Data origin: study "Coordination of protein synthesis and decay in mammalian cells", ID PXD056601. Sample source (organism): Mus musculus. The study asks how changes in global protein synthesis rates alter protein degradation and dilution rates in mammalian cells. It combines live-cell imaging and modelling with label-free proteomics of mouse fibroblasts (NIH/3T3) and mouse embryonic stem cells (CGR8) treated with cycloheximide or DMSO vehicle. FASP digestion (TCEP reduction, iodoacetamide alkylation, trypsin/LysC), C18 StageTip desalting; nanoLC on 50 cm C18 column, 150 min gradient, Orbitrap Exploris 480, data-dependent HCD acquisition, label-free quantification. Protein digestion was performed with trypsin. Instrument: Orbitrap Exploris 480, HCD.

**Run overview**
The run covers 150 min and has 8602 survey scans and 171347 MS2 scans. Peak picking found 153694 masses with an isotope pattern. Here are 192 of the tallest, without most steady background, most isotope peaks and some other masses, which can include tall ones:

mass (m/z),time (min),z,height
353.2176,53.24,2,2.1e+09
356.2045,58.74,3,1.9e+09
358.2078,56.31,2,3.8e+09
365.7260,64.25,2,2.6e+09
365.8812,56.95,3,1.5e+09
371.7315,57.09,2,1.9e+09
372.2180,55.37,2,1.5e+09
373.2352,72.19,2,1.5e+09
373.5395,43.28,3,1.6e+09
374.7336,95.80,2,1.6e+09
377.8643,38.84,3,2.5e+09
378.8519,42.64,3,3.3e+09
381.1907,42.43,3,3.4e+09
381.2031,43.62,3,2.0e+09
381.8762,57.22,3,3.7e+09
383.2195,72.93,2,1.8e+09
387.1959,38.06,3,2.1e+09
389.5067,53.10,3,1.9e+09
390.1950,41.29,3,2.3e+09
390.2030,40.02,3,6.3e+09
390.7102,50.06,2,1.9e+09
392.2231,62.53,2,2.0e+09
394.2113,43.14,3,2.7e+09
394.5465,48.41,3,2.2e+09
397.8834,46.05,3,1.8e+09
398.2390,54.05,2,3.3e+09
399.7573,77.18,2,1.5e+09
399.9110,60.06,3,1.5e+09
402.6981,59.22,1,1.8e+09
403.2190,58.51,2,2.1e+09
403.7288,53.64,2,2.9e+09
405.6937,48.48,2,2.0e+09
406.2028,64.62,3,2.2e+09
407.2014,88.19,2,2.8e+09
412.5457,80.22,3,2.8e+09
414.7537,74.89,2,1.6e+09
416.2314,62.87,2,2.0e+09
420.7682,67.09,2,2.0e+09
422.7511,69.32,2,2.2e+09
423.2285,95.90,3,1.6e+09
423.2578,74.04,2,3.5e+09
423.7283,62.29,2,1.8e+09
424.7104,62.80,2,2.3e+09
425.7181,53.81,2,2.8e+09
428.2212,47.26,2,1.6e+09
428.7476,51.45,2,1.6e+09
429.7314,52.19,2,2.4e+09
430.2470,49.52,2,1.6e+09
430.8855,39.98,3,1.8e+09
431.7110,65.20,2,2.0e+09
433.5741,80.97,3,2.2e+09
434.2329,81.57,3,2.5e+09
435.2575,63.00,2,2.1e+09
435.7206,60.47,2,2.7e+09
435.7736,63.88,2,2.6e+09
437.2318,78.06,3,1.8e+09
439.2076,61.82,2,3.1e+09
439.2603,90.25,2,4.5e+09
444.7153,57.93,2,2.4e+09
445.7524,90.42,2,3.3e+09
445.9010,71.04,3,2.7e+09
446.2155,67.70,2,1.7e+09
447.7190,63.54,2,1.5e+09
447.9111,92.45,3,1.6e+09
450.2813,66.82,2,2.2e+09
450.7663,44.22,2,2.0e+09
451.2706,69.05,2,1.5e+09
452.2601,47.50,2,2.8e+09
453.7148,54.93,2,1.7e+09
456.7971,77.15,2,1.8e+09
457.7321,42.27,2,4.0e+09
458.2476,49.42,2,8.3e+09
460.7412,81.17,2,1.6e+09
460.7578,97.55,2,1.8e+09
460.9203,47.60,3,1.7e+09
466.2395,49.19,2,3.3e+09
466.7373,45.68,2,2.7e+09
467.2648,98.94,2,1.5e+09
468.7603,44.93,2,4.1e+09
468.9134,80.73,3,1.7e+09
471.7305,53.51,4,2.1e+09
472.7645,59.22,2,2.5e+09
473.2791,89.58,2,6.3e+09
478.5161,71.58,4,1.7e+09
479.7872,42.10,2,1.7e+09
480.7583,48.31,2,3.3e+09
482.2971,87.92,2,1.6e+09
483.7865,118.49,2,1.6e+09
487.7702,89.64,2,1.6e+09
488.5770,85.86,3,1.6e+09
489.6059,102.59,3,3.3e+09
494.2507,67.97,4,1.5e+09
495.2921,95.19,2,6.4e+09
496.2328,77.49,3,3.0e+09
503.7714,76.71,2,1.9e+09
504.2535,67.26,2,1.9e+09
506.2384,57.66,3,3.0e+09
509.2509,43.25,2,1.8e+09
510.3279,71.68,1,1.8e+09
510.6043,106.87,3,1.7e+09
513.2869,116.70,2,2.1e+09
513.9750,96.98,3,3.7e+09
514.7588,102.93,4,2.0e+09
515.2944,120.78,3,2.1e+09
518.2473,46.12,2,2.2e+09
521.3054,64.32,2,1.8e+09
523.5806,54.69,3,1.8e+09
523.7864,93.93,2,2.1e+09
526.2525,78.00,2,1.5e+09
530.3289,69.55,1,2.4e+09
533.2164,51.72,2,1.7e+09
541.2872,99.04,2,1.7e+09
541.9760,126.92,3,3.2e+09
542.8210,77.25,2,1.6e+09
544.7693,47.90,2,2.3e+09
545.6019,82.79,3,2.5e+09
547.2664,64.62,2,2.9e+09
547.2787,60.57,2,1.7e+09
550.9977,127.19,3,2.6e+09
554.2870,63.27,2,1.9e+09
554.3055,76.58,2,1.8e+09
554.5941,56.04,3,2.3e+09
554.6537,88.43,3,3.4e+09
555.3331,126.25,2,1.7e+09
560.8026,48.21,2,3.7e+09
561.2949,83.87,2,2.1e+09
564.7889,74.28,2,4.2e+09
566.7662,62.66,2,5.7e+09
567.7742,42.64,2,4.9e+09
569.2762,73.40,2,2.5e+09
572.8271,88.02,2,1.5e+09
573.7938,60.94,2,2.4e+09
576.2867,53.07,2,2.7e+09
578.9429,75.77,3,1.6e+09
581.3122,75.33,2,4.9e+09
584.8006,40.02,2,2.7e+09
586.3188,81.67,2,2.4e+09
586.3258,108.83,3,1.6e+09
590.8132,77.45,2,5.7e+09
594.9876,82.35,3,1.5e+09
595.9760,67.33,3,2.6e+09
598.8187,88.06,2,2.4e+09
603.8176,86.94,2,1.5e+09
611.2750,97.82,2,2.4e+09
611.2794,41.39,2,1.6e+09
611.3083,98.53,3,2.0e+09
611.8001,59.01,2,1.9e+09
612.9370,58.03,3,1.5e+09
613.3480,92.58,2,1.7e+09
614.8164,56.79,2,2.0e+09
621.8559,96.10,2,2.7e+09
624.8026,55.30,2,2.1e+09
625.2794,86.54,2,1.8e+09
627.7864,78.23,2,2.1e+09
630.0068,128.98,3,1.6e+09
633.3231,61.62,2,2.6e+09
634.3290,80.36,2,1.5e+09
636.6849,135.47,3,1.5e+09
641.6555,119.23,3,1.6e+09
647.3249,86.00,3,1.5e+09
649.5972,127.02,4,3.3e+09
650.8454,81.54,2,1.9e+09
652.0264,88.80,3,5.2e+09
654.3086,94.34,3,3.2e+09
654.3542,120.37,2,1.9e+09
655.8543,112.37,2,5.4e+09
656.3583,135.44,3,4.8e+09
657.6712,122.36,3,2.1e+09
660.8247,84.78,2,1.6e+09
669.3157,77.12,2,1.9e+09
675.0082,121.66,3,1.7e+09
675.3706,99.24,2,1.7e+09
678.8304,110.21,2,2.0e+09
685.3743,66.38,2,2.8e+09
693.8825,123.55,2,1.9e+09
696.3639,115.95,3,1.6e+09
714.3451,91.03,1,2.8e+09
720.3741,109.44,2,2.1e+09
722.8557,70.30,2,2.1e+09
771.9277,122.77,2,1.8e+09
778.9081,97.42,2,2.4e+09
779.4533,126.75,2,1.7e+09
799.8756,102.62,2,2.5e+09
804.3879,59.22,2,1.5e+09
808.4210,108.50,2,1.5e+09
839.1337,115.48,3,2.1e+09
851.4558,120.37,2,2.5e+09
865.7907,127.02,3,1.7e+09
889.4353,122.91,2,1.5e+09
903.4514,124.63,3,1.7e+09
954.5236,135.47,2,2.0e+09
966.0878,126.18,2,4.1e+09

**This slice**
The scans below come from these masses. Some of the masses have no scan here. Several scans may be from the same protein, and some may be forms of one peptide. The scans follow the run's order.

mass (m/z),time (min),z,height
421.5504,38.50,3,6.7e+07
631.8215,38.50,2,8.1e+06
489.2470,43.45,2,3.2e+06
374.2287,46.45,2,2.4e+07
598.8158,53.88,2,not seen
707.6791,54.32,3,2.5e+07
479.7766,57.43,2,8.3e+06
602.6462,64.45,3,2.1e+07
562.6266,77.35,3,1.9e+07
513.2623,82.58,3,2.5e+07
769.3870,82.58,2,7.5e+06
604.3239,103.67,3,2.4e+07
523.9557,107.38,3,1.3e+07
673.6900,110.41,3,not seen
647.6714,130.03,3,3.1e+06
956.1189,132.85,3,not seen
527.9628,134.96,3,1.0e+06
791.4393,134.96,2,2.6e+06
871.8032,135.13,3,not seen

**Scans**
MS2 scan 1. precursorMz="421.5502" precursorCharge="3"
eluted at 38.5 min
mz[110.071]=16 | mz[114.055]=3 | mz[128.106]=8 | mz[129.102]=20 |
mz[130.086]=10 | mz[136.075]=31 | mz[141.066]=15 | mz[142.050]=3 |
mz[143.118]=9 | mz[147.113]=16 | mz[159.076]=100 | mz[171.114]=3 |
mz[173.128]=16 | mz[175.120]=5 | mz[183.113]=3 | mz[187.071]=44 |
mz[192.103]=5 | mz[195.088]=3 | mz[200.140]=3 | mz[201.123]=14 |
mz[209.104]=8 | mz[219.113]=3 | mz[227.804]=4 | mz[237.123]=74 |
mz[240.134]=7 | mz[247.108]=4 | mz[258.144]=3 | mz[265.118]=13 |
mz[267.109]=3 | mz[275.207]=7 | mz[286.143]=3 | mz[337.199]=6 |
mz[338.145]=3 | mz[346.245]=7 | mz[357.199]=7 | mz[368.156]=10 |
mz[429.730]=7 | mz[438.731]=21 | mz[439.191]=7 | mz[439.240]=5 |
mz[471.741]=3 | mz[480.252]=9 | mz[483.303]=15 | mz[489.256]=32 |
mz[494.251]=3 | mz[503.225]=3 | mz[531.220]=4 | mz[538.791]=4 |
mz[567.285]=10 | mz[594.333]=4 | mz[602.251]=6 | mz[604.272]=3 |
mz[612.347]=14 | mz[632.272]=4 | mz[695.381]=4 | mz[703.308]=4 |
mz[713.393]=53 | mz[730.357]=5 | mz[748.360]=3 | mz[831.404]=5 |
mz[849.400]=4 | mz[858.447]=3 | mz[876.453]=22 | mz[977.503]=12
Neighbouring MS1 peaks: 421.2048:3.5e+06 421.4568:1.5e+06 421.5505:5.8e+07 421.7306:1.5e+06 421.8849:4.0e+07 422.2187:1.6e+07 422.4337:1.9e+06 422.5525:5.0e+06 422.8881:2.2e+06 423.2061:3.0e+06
Peptide: KQQAIM(+15.99)AAEEK
How sure: 90%
From: Bromodomain adjacent to zinc finger domain protein 2B (Baz2b, A2AUY4)
Ion assignments: 129.102 y1-H2O, 130.086 y1-NH3, 147.113 y1, 240.134 b2-NH3, 258.144 y2-H2O, 429.730 b8++, 494.251 b9++, 858.447 b8

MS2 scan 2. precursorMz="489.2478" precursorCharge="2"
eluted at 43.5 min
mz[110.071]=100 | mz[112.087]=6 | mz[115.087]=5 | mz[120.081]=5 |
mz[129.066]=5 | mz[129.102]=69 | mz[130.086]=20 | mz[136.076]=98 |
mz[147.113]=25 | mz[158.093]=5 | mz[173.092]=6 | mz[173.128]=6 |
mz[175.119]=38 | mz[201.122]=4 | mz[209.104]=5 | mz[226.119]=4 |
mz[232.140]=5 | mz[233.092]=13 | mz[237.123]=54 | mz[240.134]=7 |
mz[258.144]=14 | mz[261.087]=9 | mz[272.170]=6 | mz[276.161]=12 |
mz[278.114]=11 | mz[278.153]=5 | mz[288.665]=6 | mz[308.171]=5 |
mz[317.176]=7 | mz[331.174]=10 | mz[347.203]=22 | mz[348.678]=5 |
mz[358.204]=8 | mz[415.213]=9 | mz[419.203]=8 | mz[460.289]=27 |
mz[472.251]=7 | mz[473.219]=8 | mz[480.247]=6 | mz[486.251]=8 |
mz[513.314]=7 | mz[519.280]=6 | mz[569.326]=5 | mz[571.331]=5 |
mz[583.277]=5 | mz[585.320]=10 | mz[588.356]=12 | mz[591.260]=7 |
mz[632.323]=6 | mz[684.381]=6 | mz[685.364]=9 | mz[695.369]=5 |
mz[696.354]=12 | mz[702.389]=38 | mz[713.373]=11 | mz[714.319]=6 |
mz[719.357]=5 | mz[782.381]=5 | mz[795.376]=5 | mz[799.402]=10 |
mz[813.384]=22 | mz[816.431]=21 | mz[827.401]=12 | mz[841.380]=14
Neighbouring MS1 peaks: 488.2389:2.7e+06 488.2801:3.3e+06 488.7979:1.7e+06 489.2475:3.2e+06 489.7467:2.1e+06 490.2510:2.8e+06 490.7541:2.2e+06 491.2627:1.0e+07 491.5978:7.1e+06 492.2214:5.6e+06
Peptide: TYQVAHMK
How sure: 99%
From: Multidrug resistance-associated protein 1 (Abcc1, O35379)
Ion assignments: 110.071 H immonium, 129.102 y1-H2O, 130.086 y1-NH3, 136.076 Y immonium, 147.113 y1, 209.104 internal AH, 237.123 a2, 278.153 y2, 308.171 internal VAH, 348.678 y6-NH3++, 415.213 y3, 480.247 precursor-H2O++, 486.251 y4, 585.320 y5, 696.354 y6-NH3, 713.373 y6, 813.384 b7-H2O

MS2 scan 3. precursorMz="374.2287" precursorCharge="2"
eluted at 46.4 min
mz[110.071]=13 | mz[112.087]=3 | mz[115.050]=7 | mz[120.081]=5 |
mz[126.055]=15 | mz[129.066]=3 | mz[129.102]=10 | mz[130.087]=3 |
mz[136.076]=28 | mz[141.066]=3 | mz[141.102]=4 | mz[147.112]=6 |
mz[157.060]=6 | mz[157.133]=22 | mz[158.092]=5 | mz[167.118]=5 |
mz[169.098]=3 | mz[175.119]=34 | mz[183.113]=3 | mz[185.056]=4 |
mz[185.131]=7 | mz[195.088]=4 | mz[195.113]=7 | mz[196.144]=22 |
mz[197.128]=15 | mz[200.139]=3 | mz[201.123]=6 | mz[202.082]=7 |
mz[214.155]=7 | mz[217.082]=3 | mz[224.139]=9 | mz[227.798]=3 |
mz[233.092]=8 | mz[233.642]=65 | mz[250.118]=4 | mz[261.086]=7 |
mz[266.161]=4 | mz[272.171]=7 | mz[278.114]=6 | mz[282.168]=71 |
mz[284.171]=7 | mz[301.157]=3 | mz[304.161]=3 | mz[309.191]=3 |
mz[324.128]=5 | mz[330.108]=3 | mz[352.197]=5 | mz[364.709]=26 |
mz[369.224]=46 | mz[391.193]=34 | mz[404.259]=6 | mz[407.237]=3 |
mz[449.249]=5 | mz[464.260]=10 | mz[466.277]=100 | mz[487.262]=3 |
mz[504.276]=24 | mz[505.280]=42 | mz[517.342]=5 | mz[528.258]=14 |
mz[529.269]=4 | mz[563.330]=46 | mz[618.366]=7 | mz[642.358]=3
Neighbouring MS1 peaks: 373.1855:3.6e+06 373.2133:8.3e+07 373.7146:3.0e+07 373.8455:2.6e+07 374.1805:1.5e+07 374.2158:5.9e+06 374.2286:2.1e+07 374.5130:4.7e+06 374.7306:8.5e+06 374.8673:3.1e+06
Peptide: LAPPPPR
How sure: 99%
From: Mitochondrial import inner membrane translocase subunit TIM50 (Timm50, Q9D880)
Ion assignments: 112.087 R-NH3 immonium, 141.102 internal AP-CO, 157.133 a2, 158.092 y1-NH3, 167.118 b2-H2O, 169.098 internal AP, 175.119 y1, 195.113 internal PP, 233.642 y4++, 272.171 y2, 282.168 y5++, 352.197 y3-NH3, 369.224 y3, 449.249 y4-NH3, 466.277 y4, 563.330 y5

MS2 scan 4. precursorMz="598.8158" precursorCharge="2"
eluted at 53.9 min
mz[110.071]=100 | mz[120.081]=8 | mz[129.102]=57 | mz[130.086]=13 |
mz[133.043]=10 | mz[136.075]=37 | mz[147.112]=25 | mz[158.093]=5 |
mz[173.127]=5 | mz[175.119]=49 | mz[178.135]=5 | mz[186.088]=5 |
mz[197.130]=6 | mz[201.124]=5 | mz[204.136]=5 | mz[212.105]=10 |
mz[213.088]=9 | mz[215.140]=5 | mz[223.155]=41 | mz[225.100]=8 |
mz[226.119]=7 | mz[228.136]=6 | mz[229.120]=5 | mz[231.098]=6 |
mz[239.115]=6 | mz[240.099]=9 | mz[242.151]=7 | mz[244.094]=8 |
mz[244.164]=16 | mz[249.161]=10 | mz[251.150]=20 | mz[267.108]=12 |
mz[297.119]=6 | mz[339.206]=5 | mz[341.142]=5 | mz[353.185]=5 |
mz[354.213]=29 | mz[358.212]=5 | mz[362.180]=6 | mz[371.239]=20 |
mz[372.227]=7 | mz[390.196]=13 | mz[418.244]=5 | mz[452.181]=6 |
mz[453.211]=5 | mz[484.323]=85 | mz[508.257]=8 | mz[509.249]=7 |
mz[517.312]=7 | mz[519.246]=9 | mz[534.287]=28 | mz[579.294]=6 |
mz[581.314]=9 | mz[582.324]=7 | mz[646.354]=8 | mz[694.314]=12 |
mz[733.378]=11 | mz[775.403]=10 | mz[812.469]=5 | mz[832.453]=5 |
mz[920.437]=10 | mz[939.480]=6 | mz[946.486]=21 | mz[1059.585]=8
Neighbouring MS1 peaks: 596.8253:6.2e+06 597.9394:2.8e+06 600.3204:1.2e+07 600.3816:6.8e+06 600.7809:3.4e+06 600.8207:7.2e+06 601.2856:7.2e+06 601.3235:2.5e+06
Peptide: HINVTIEGGEK
How sure: 99%
From: Multidrug resistance-associated protein 1 (Abcc1, O35379)
Ion assignments: 110.071 H immonium, 129.102 y1-H2O, 130.086 y1-NH3, 147.112 y1, 223.155 a2, 244.094 internal EGG, 251.150 b2, 390.196 y4, 519.246 y5, 733.378 y7, 832.453 y8, 946.486 y9, 1059.585 y10
Another precursor seems to contribute: HELQANC(+57.02)YEEVKDR, 3+, precursor 597.61. Ions: 175.119 y1, 267.108 b2, 418.244 y3, 508.257 b4, 517.312 y4, 579.294 b5, 646.354 y5, 775.403 y6

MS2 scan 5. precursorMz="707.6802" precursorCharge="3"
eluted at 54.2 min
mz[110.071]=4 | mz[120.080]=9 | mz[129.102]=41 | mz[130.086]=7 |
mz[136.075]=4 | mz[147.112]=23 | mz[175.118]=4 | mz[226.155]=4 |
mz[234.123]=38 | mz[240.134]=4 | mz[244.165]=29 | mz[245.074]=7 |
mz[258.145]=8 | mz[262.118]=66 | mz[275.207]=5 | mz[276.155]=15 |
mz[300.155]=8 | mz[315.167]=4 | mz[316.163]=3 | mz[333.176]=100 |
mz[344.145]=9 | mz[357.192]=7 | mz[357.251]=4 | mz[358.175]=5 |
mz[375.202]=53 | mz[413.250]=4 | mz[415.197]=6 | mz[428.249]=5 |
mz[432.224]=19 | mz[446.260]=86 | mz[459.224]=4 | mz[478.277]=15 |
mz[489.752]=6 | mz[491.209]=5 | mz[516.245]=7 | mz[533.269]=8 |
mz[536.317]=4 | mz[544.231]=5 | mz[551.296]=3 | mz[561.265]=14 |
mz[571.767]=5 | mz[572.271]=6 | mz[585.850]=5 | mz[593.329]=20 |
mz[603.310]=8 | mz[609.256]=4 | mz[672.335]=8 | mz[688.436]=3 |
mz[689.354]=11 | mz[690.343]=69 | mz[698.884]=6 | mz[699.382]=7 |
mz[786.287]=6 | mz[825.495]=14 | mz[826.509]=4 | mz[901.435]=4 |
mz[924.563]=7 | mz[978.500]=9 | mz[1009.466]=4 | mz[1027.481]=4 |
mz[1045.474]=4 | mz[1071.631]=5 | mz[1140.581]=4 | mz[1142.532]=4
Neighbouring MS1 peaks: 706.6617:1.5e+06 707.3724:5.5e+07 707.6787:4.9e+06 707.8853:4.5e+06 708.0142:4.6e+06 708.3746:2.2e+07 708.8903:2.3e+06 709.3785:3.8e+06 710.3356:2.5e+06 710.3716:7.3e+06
Peptide: no confident match
Several fragments fit a peptide of similar m/z: EDVFVHQTAIKK, 2+, precursor 707.89. Ions: 147.112 y1, 275.207 y2, 344.145 b3, 688.436 y6, 825.495 y7, 924.563 y8, 1027.481 b9, 1071.631 y9

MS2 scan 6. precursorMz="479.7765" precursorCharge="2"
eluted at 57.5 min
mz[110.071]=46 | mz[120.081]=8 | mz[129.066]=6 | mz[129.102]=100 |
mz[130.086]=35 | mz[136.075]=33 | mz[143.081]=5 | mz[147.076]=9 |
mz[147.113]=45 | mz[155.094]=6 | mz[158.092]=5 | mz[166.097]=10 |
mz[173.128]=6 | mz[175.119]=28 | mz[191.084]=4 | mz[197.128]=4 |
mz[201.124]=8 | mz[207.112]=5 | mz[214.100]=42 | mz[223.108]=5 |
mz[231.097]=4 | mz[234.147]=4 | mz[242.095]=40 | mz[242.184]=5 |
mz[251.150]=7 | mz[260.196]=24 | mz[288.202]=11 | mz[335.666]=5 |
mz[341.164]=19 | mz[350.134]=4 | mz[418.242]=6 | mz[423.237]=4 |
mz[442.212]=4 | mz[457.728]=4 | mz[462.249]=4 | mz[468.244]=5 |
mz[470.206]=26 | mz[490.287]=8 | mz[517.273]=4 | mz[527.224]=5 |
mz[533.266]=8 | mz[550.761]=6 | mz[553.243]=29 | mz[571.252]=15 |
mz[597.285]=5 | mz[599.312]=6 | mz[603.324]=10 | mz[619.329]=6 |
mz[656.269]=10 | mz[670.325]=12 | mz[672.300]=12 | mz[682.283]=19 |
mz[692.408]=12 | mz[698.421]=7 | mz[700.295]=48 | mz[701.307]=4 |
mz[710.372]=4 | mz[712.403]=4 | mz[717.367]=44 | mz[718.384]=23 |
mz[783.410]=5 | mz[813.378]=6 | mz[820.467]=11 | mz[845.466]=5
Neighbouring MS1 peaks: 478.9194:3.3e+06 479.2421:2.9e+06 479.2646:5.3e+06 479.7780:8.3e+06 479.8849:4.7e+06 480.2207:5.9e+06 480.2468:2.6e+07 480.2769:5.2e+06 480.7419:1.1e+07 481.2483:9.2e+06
Peptide: LKNWEIR
How sure: 65%
Lower-ranked matches: none of these, 35%
From: RNA-binding protein 25 (Rbm25, B2RY56), if the peptide is right
Ion assignments: 158.092 y1-NH3, 175.119 y1, 242.184 b2, 288.202 y2, 423.237 y6++, 603.324 y4, 717.367 y5, 845.466 y6

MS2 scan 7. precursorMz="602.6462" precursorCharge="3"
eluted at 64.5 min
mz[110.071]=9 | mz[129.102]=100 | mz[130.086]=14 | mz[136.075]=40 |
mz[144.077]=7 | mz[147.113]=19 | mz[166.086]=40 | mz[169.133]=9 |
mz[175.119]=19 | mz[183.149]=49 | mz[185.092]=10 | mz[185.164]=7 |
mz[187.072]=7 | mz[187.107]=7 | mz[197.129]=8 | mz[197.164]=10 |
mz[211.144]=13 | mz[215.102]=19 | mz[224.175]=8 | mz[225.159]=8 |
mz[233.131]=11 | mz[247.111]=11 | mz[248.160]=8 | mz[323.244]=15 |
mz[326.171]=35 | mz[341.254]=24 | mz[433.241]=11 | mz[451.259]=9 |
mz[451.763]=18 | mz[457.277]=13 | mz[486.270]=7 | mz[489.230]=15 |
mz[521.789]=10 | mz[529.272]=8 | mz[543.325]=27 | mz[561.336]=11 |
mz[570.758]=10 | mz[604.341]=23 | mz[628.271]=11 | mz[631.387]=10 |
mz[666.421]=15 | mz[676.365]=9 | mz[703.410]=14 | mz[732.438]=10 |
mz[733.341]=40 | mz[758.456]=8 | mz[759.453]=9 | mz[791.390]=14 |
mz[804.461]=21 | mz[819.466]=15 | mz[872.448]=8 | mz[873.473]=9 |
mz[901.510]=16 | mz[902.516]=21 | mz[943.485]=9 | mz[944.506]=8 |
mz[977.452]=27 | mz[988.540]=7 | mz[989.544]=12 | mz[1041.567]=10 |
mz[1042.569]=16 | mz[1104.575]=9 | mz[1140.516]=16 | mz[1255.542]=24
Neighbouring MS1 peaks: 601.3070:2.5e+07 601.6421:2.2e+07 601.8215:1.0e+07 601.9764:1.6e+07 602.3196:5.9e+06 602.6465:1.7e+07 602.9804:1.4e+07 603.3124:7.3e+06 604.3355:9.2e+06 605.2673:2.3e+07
Peptide: KLVPLDYGEDDKNATK
How sure: 99%
From: RNA-binding protein 25 (Rbm25, B2RY56)
Ion assignments: 129.102 y1-H2O, 130.086 y1-NH3, 136.075 Y immonium, 147.113 y1, 211.144 b4-NH3++, 224.175 b2-H2O, 225.159 b2-NH3, 248.160 y2, 323.244 b3-H2O, 326.171 internal PLD, 341.254 b3, 433.241 y4, 489.230 y9++, 543.325 y5-H2O, 561.336 y5, 570.758 y10++, 628.271 y11++, 666.421 b6, 676.365 y6, 733.341 y13++, 791.390 y7, 977.452 y9, 1140.516 y10, 1255.542 y11

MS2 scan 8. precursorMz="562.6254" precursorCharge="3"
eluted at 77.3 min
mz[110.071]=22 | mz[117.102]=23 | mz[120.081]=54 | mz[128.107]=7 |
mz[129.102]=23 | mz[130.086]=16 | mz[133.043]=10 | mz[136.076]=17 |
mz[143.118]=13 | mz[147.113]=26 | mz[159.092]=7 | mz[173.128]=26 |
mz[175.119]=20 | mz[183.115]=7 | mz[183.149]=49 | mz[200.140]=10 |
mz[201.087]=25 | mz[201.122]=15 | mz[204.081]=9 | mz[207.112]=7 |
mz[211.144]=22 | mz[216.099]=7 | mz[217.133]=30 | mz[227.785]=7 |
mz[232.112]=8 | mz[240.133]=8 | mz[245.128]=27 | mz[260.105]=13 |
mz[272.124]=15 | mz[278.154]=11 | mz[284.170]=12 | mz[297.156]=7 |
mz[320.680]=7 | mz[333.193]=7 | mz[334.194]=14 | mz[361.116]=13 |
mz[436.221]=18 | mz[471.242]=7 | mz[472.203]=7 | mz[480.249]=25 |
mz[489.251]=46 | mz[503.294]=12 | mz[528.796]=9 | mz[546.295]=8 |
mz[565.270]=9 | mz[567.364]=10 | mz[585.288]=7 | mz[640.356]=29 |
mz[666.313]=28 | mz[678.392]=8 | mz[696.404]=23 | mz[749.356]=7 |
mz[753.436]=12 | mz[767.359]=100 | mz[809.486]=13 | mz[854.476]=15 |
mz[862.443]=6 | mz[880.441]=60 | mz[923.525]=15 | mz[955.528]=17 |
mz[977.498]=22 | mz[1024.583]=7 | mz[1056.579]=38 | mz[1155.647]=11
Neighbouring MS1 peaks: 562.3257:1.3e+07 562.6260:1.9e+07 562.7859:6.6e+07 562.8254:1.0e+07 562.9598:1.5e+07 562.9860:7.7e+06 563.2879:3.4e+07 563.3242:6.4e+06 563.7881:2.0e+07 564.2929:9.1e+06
Peptide: VC(+57.02)AEAVTTTLHQVTR
How sure: 99%
From: Anaphase-promoting complex subunit 2 (Anapc2, Q8BZQ7)
Ion assignments: 110.071 H immonium, 133.043 C(cam) immonium, 175.119 y1, 232.112 a2, 260.105 b2, 320.680 y5++, 503.294 y4, 528.796 y9++, 640.356 y5, 753.436 y6, 854.476 y7, 955.528 y8, 1056.579 y9, 1155.647 y10

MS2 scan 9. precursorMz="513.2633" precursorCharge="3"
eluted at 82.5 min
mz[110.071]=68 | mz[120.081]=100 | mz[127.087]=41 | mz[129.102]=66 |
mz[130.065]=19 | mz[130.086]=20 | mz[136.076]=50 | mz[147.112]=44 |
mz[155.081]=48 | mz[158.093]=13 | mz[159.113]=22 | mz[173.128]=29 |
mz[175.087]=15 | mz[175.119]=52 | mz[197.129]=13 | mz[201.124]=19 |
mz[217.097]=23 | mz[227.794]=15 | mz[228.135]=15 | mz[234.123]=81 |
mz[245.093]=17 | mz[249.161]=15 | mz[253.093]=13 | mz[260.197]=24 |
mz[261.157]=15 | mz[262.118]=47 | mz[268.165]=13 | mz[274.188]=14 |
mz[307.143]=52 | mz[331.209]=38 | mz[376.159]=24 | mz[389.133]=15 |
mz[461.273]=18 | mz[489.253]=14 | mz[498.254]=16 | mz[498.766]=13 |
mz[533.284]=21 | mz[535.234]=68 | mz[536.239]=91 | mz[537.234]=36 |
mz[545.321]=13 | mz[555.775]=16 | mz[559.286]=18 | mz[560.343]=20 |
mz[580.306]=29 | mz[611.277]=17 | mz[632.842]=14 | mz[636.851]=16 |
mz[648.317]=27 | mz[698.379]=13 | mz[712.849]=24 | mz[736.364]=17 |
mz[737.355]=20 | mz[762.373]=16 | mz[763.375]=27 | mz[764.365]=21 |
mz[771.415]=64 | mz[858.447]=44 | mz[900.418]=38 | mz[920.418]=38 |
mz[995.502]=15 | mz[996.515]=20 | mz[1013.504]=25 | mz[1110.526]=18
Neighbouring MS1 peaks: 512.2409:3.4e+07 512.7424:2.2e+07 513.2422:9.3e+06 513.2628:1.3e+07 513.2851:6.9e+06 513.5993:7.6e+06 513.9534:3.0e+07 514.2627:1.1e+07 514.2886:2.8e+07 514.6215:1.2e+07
Peptide: LSVQDHSPEALWR
How sure: 99%
From: Dystonin (Dst, S4R1P5)
Ion assignments: 110.071 H immonium, 158.093 y1-NH3, 173.128 a2, 175.119 y1, 201.124 b2, 489.253 y8-H2O++, 498.254 y8++, 545.321 y4, 555.775 y9++, 611.277 y10-NH3++, 712.849 y12++, 771.415 y6, 858.447 y7, 995.502 y8, 1110.526 y9

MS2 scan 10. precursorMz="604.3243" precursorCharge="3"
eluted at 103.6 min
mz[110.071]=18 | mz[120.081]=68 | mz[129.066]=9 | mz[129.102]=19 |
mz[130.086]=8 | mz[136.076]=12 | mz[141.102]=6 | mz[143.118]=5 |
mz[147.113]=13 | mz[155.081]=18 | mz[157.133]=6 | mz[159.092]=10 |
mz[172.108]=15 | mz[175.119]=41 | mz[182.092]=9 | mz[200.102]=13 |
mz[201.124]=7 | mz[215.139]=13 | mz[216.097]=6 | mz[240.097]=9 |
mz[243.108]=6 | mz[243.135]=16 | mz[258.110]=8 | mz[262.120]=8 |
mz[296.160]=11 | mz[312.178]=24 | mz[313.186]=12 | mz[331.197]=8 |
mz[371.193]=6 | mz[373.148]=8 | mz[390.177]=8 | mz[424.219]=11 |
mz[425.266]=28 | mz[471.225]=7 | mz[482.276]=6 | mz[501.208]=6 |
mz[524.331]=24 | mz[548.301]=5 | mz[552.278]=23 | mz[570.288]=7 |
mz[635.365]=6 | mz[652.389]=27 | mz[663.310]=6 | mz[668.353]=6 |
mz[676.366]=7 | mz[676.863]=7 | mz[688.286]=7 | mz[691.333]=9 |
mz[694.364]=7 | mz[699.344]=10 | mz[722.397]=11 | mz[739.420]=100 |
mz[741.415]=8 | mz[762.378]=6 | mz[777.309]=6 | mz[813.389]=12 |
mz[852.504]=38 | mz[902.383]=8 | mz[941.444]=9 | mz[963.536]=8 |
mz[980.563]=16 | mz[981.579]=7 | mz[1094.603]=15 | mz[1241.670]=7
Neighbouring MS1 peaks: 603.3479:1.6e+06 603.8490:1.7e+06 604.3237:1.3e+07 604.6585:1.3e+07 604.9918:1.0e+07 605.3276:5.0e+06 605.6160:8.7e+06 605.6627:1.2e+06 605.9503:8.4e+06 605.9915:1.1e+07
Peptide: QALEQFNQLSQVLHR
How sure: 99%
From: Anaphase-promoting complex subunit 2 (Anapc2, Q8BZQ7)
Ion assignments: 110.071 H immonium, 120.081 F immonium, 172.108 a2, 175.119 y1, 182.092 b2-H2O, 200.102 b2, 201.124 internal LS, 215.139 internal LE-CO, 216.097 internal SQ, 240.097 internal EQ-H2O, 243.108 internal NQ, 243.135 internal LE, 258.110 internal EQ, 262.120 internal FN, 296.160 b3-NH3, 312.178 y2, 313.186 b3, 371.193 internal LEQ, 390.177 internal QFN, 424.219 b4-H2O, 425.266 y3, 482.276 y8-NH3++, 524.331 y4, 552.278 b5-H2O, 570.288 b5, 635.365 y5-NH3, 652.389 y5, 676.366 y11-H2O++, 676.863 y11-NH3++, 699.344 b6-H2O, 722.397 y6-NH3, 739.420 y6, 813.389 b7-H2O, 852.504 y7, 941.444 b8-H2O, 963.536 y8-NH3, 980.563 y8, 1094.603 y9, 1241.670 y10

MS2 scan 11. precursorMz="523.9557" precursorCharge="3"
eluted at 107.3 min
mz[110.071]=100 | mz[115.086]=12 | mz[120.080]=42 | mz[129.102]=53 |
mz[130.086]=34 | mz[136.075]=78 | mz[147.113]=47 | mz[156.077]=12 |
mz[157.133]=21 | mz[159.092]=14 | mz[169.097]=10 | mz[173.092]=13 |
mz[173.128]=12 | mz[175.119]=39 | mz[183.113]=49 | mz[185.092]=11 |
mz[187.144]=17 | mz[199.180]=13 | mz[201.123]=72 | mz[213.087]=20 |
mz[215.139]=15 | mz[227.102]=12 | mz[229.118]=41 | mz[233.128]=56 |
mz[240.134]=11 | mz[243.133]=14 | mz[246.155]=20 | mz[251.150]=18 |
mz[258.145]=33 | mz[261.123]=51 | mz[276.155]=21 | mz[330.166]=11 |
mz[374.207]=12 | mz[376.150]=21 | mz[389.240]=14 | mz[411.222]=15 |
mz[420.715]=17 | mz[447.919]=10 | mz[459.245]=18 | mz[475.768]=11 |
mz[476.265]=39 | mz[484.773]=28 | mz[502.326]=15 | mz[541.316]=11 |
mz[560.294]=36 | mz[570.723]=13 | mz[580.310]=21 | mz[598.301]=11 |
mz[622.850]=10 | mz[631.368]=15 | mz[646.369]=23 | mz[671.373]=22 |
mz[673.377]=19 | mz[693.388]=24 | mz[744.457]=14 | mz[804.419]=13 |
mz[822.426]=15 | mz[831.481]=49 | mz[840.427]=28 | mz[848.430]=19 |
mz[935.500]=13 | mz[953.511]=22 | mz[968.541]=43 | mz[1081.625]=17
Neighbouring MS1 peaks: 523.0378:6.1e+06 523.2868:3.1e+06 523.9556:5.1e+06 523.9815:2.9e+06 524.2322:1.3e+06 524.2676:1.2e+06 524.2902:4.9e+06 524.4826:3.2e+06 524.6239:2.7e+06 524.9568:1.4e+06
Peptide: LDPYLHSLELLEK
How sure: 99%
From: Anaphase-promoting complex subunit 2 (Anapc2, Q8BZQ7)
Ion assignments: 110.071 H immonium, 129.102 y1-H2O, 130.086 y1-NH3, 136.075 Y immonium, 147.113 y1, 201.123 a2, 213.087 internal DP, 215.139 internal LE-CO, 229.118 b2, 233.128 internal PY-CO, 243.133 internal LE, 251.150 internal LH, 258.145 y2-H2O, 261.123 internal PY, 276.155 y2, 330.166 internal SLE, 374.207 internal PYL, 376.150 internal DPY, 389.240 y3, 447.919 y11+++, 475.768 y8-H2O++, 476.265 y8-NH3++, 484.773 y8++, 502.326 y4, 541.316 y9++, 598.301 internal PYLHS, 622.850 y10++, 631.368 y5, 671.373 y11++, 744.457 y6, 831.481 y7, 968.541 y8, 1081.625 y9
Another precursor seems to contribute: PSQM(+15.99)EHAMETMMLTFHR, 4+, precursor 523.98. Ions: 175.119 y1, 185.092 b2, 459.245 y3, 560.294 y4, 673.377 y5, 804.419 y6

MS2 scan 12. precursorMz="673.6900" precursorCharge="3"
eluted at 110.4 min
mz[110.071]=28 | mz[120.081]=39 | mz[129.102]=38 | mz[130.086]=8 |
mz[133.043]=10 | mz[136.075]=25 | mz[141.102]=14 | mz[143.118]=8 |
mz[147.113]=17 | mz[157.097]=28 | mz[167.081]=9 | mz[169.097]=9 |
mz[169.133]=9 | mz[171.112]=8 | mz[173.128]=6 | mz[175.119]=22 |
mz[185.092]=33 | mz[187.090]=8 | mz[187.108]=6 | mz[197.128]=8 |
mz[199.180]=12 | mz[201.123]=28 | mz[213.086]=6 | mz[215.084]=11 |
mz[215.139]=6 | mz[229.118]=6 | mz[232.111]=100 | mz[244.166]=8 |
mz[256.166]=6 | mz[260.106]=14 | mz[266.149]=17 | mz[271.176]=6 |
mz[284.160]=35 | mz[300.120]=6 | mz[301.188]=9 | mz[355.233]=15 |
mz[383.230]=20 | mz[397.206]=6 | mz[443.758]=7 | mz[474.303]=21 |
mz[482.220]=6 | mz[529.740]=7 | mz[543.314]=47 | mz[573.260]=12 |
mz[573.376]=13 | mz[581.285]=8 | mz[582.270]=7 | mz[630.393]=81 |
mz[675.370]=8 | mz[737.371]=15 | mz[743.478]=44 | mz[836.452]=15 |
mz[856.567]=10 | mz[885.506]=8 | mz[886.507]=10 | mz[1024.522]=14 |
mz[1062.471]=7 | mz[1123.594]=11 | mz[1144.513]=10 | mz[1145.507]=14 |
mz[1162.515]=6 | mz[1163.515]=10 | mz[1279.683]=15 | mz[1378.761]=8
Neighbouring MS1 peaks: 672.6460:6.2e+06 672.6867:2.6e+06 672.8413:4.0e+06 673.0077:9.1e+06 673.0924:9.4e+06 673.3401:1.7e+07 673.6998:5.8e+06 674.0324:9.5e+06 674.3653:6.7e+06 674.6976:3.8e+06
Peptide: SPVYSHFN(+0.98)ETLLGVSVIR
How sure: 50%
Lower-ranked matches: SPVYSHFNETLLGVSVIR selected as M+1, 45%
The 1 Da shift has two readings: isotope or deamidation.
From: Multidrug resistance-associated protein 1 (Abcc1, O35379)
Ion assignments (best match): 110.071 H immonium, 120.081 F immonium, 136.075 Y immonium, 143.118 internal LG-CO, 157.097 a2, 167.081 b2-H2O, 169.097 internal VS-H2O, 169.133 internal PV-CO, 171.112 internal LG, 175.119 y1, 185.092 b2, 187.108 internal VS, 197.128 internal PV, 215.139 internal TL, 256.166 a3, 266.149 b3-H2O, 271.176 y2-NH3, 284.160 b3, 474.303 y4, 573.376 y5, 630.393 y6, 743.478 y7, 856.567 y8

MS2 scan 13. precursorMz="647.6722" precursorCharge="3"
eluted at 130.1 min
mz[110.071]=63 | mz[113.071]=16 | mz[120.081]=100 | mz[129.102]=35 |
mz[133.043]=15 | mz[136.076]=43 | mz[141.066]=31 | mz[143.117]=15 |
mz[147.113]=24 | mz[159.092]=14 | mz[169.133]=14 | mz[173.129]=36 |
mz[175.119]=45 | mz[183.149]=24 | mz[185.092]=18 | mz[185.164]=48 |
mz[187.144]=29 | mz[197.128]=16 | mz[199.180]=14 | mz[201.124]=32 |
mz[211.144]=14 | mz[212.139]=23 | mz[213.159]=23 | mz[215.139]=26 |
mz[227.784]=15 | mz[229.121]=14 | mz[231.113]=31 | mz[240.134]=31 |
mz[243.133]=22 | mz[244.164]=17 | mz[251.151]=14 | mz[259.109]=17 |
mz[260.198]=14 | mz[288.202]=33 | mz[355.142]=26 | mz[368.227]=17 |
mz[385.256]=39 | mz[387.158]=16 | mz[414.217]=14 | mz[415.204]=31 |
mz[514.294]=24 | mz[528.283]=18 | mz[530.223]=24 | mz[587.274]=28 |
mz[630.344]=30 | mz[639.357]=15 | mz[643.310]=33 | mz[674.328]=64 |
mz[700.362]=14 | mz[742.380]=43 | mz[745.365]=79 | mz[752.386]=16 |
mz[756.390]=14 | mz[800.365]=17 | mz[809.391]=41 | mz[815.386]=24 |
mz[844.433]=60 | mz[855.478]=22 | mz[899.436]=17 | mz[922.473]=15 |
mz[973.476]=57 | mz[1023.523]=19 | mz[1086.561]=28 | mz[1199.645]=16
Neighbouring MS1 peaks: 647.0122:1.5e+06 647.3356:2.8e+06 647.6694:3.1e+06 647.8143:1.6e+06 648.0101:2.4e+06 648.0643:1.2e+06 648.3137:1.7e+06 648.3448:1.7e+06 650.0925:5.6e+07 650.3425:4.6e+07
Peptide: VLDPSMVILEVAC(+57.02)EPIR
How sure: 90%
From: Anaphase-promoting complex subunit 2 (Anapc2, Q8BZQ7)
Ion assignments: 133.043 C(cam) immonium, 175.119 y1, 185.164 a2, 213.159 b2, 288.202 y2, 368.227 y3-NH3, 385.256 y3, 514.294 y4, 528.283 internal PSMVI, 643.310 b6, 674.328 y5, 742.380 b7, 745.365 y6, 844.433 y7, 973.476 y8, 1086.561 y9, 1199.645 y10

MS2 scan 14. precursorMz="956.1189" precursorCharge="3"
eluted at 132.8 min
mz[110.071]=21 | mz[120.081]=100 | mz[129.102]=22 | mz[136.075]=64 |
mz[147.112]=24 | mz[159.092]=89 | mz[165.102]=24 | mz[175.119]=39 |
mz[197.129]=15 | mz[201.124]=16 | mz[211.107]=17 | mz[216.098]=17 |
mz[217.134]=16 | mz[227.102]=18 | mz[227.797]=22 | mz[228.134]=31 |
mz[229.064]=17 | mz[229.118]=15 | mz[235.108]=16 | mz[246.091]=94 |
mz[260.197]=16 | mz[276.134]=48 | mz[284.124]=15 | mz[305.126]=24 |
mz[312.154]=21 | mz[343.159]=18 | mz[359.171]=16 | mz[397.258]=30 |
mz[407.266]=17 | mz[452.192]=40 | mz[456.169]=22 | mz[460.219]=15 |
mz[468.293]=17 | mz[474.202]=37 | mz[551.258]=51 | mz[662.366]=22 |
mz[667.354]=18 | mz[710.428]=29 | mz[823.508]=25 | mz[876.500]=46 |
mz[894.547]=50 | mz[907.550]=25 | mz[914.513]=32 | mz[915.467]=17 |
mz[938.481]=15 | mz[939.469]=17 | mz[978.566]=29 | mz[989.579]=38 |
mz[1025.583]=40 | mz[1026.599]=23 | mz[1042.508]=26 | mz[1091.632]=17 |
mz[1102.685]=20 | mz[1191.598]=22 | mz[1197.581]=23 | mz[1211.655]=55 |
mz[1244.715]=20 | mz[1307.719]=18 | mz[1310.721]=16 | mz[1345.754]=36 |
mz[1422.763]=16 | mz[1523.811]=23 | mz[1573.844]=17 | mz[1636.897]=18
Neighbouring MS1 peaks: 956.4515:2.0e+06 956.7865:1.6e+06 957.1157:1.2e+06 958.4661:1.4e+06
Peptide: MNLDPFSQYSDEEVWMALELAHLK
How sure: 99%
From: Multidrug resistance-associated protein 1 (Abcc1, O35379)
Ion assignments: 110.071 H immonium, 120.081 F immonium, 129.102 y1-H2O, 136.075 Y immonium, 147.112 y1, 159.092 W immonium, 201.124 internal LD-CO, 216.098 internal SQ, 228.134 internal NL, 229.064 b2-NH3, 229.118 internal LD, 235.108 internal FS, 246.091 b2, 260.197 y2, 343.159 internal NLD, 359.171 b3, 397.258 y3, 460.219 internal PFSQ, 468.293 y4, 474.202 b4, 710.428 y6, 823.508 y7, 894.547 y8, 1025.583 y9, 1211.655 y10, 1310.721 y11, 1422.763 y12-NH3

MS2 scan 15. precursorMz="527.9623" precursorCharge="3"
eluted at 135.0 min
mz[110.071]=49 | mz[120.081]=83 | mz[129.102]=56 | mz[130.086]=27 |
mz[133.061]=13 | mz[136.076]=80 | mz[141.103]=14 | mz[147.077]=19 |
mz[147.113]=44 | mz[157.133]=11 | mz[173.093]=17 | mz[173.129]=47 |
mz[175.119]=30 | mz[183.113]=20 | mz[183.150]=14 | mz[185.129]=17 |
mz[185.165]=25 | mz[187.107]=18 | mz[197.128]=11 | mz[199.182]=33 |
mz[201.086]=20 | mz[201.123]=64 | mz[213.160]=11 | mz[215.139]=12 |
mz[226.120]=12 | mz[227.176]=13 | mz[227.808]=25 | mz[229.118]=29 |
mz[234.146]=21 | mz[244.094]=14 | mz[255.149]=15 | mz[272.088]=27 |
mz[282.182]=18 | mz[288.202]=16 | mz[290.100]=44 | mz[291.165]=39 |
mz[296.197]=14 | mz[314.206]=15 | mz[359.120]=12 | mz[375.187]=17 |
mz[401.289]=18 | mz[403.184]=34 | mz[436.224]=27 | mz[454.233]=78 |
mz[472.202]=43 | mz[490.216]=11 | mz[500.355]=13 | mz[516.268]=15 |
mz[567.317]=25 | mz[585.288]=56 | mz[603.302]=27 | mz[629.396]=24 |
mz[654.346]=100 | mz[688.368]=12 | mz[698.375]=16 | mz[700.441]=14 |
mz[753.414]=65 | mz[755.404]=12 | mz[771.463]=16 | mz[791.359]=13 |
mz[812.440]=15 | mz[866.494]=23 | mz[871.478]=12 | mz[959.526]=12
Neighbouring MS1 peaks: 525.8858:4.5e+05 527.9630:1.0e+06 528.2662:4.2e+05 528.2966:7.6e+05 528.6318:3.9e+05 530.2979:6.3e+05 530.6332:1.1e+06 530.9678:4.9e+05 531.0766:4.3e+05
Peptide: SSDIISLLVSIYGSK
How sure: 99%
From: Anaphase-promoting complex subunit 2 (Anapc2, Q8BZQ7)
Ion assignments: 129.102 y1-H2O, 130.086 y1-NH3, 136.076 Y immonium, 147.077 a2, 147.113 y1, 173.129 internal IS-CO, 183.113 internal IS-H2O, 185.165 internal LV-CO, 187.107 internal VS, 199.182 internal II-CO, 201.123 internal IS, 213.160 internal LV, 227.176 internal II, 229.118 internal DI, 234.146 y2, 272.088 b3-H2O, 290.100 b3, 291.165 y3, 296.197 internal IIS-H2O, 314.206 internal IIS, 375.187 a4, 403.184 b4, 436.224 y4-H2O, 454.233 y4, 516.268 b5, 567.317 y5, 585.288 b6-H2O, 603.302 b6, 654.346 y6, 698.375 b7-H2O, 753.414 y7, 866.494 y8
Another precursor seems to contribute: QVLLSAAEAAEVILR, 3+, precursor 528.31. Ions: 175.119 y1, 288.202 y2, 401.289 y3, 500.355 y4, 629.396 y5, 700.441 y6

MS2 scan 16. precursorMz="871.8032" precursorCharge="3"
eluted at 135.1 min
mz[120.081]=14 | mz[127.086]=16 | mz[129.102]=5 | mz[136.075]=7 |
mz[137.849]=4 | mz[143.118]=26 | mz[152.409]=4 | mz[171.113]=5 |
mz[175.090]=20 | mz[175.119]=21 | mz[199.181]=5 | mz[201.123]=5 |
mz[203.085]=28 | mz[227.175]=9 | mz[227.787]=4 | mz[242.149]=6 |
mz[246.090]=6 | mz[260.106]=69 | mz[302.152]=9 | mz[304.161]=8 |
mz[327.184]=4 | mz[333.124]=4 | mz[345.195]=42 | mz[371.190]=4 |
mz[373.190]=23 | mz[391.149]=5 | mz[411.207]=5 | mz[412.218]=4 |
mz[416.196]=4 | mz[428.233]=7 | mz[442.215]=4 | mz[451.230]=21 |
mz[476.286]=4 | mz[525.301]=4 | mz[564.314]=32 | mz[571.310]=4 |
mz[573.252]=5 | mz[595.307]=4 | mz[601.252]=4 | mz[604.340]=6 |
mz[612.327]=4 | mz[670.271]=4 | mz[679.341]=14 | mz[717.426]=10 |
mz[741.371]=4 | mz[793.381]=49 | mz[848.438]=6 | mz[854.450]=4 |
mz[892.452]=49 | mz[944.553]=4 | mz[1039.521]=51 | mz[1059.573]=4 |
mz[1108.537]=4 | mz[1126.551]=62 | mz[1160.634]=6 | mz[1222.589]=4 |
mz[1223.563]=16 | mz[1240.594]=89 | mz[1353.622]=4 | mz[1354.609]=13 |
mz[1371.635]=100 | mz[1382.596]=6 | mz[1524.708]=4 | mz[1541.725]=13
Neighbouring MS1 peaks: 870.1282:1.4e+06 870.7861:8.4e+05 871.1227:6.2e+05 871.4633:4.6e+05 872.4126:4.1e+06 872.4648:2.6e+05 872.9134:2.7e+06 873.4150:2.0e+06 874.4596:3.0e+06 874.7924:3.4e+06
Peptide: ILVLDEATAAVDLETDNLIQSTIR
How sure: 90%
From: Multidrug resistance-associated protein 1 (Abcc1, O35379)
Ion assignments: 175.119 y1, 199.181 a2, 227.175 b2, 476.286 y4, 604.340 y5, 717.426 y6, 944.553 y8, 1059.573 y9, 1160.634 y10

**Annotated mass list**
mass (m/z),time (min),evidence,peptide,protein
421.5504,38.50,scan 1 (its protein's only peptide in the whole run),KQQAIM(+15.99)AAEEK,Baz2b (rests on one peptide)
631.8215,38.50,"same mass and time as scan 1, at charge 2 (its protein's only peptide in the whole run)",KQQAIM(+15.99)AAEEK,Baz2b (rests on one peptide)
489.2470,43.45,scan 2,TYQVAHMK,Abcc1
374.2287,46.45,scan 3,LAPPPPR,Timm50
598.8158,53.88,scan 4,HINVTIEGGEK,Abcc1
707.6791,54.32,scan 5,no label,-
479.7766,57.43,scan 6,LKNWEIR (uncertain),"Rbm25, if the peptide is right"
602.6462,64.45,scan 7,KLVPLDYGEDDKNATK,Rbm25
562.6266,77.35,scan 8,VC(+57.02)AEAVTTTLHQVTR,Anapc2
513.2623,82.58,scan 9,LSVQDHSPEALWR,Dst
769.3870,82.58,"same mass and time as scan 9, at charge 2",LSVQDHSPEALWR,Dst
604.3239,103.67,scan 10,QALEQFNQLSQVLHR,Anapc2
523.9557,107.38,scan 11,LDPYLHSLELLEK,Anapc2
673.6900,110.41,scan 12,SPVYSHFN(+0.98)ETLLGVSVIR (uncertain),Abcc1
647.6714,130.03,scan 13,VLDPSMVILEVAC(+57.02)EPIR,Anapc2
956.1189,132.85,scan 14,MNLDPFSQYSDEEVWMALELAHLK,Abcc1
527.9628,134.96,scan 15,SSDIISLLVSIYGSK,Anapc2
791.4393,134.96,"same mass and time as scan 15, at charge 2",SSDIISLLVSIYGSK,Anapc2
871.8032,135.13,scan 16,ILVLDEATAAVDLETDNLIQSTIR,Abcc1

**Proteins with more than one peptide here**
- Scans 2, 4, 12, 14 and 16: 5 peptides of Multidrug resistance-associated protein 1 (Abcc1, O35379). These scans cover residues 490-497, 1146-1163, 1309-1319, 1383-1406 and 1447-1470 of its 1528 residues.
- Scans 8, 10, 11, 13 and 15: 5 peptides of Anaphase-promoting complex subunit 2 (Anapc2, Q8BZQ7). These scans cover residues 137-149, 250-264, 271-285, 424-440 and 513-527 of its 837 residues.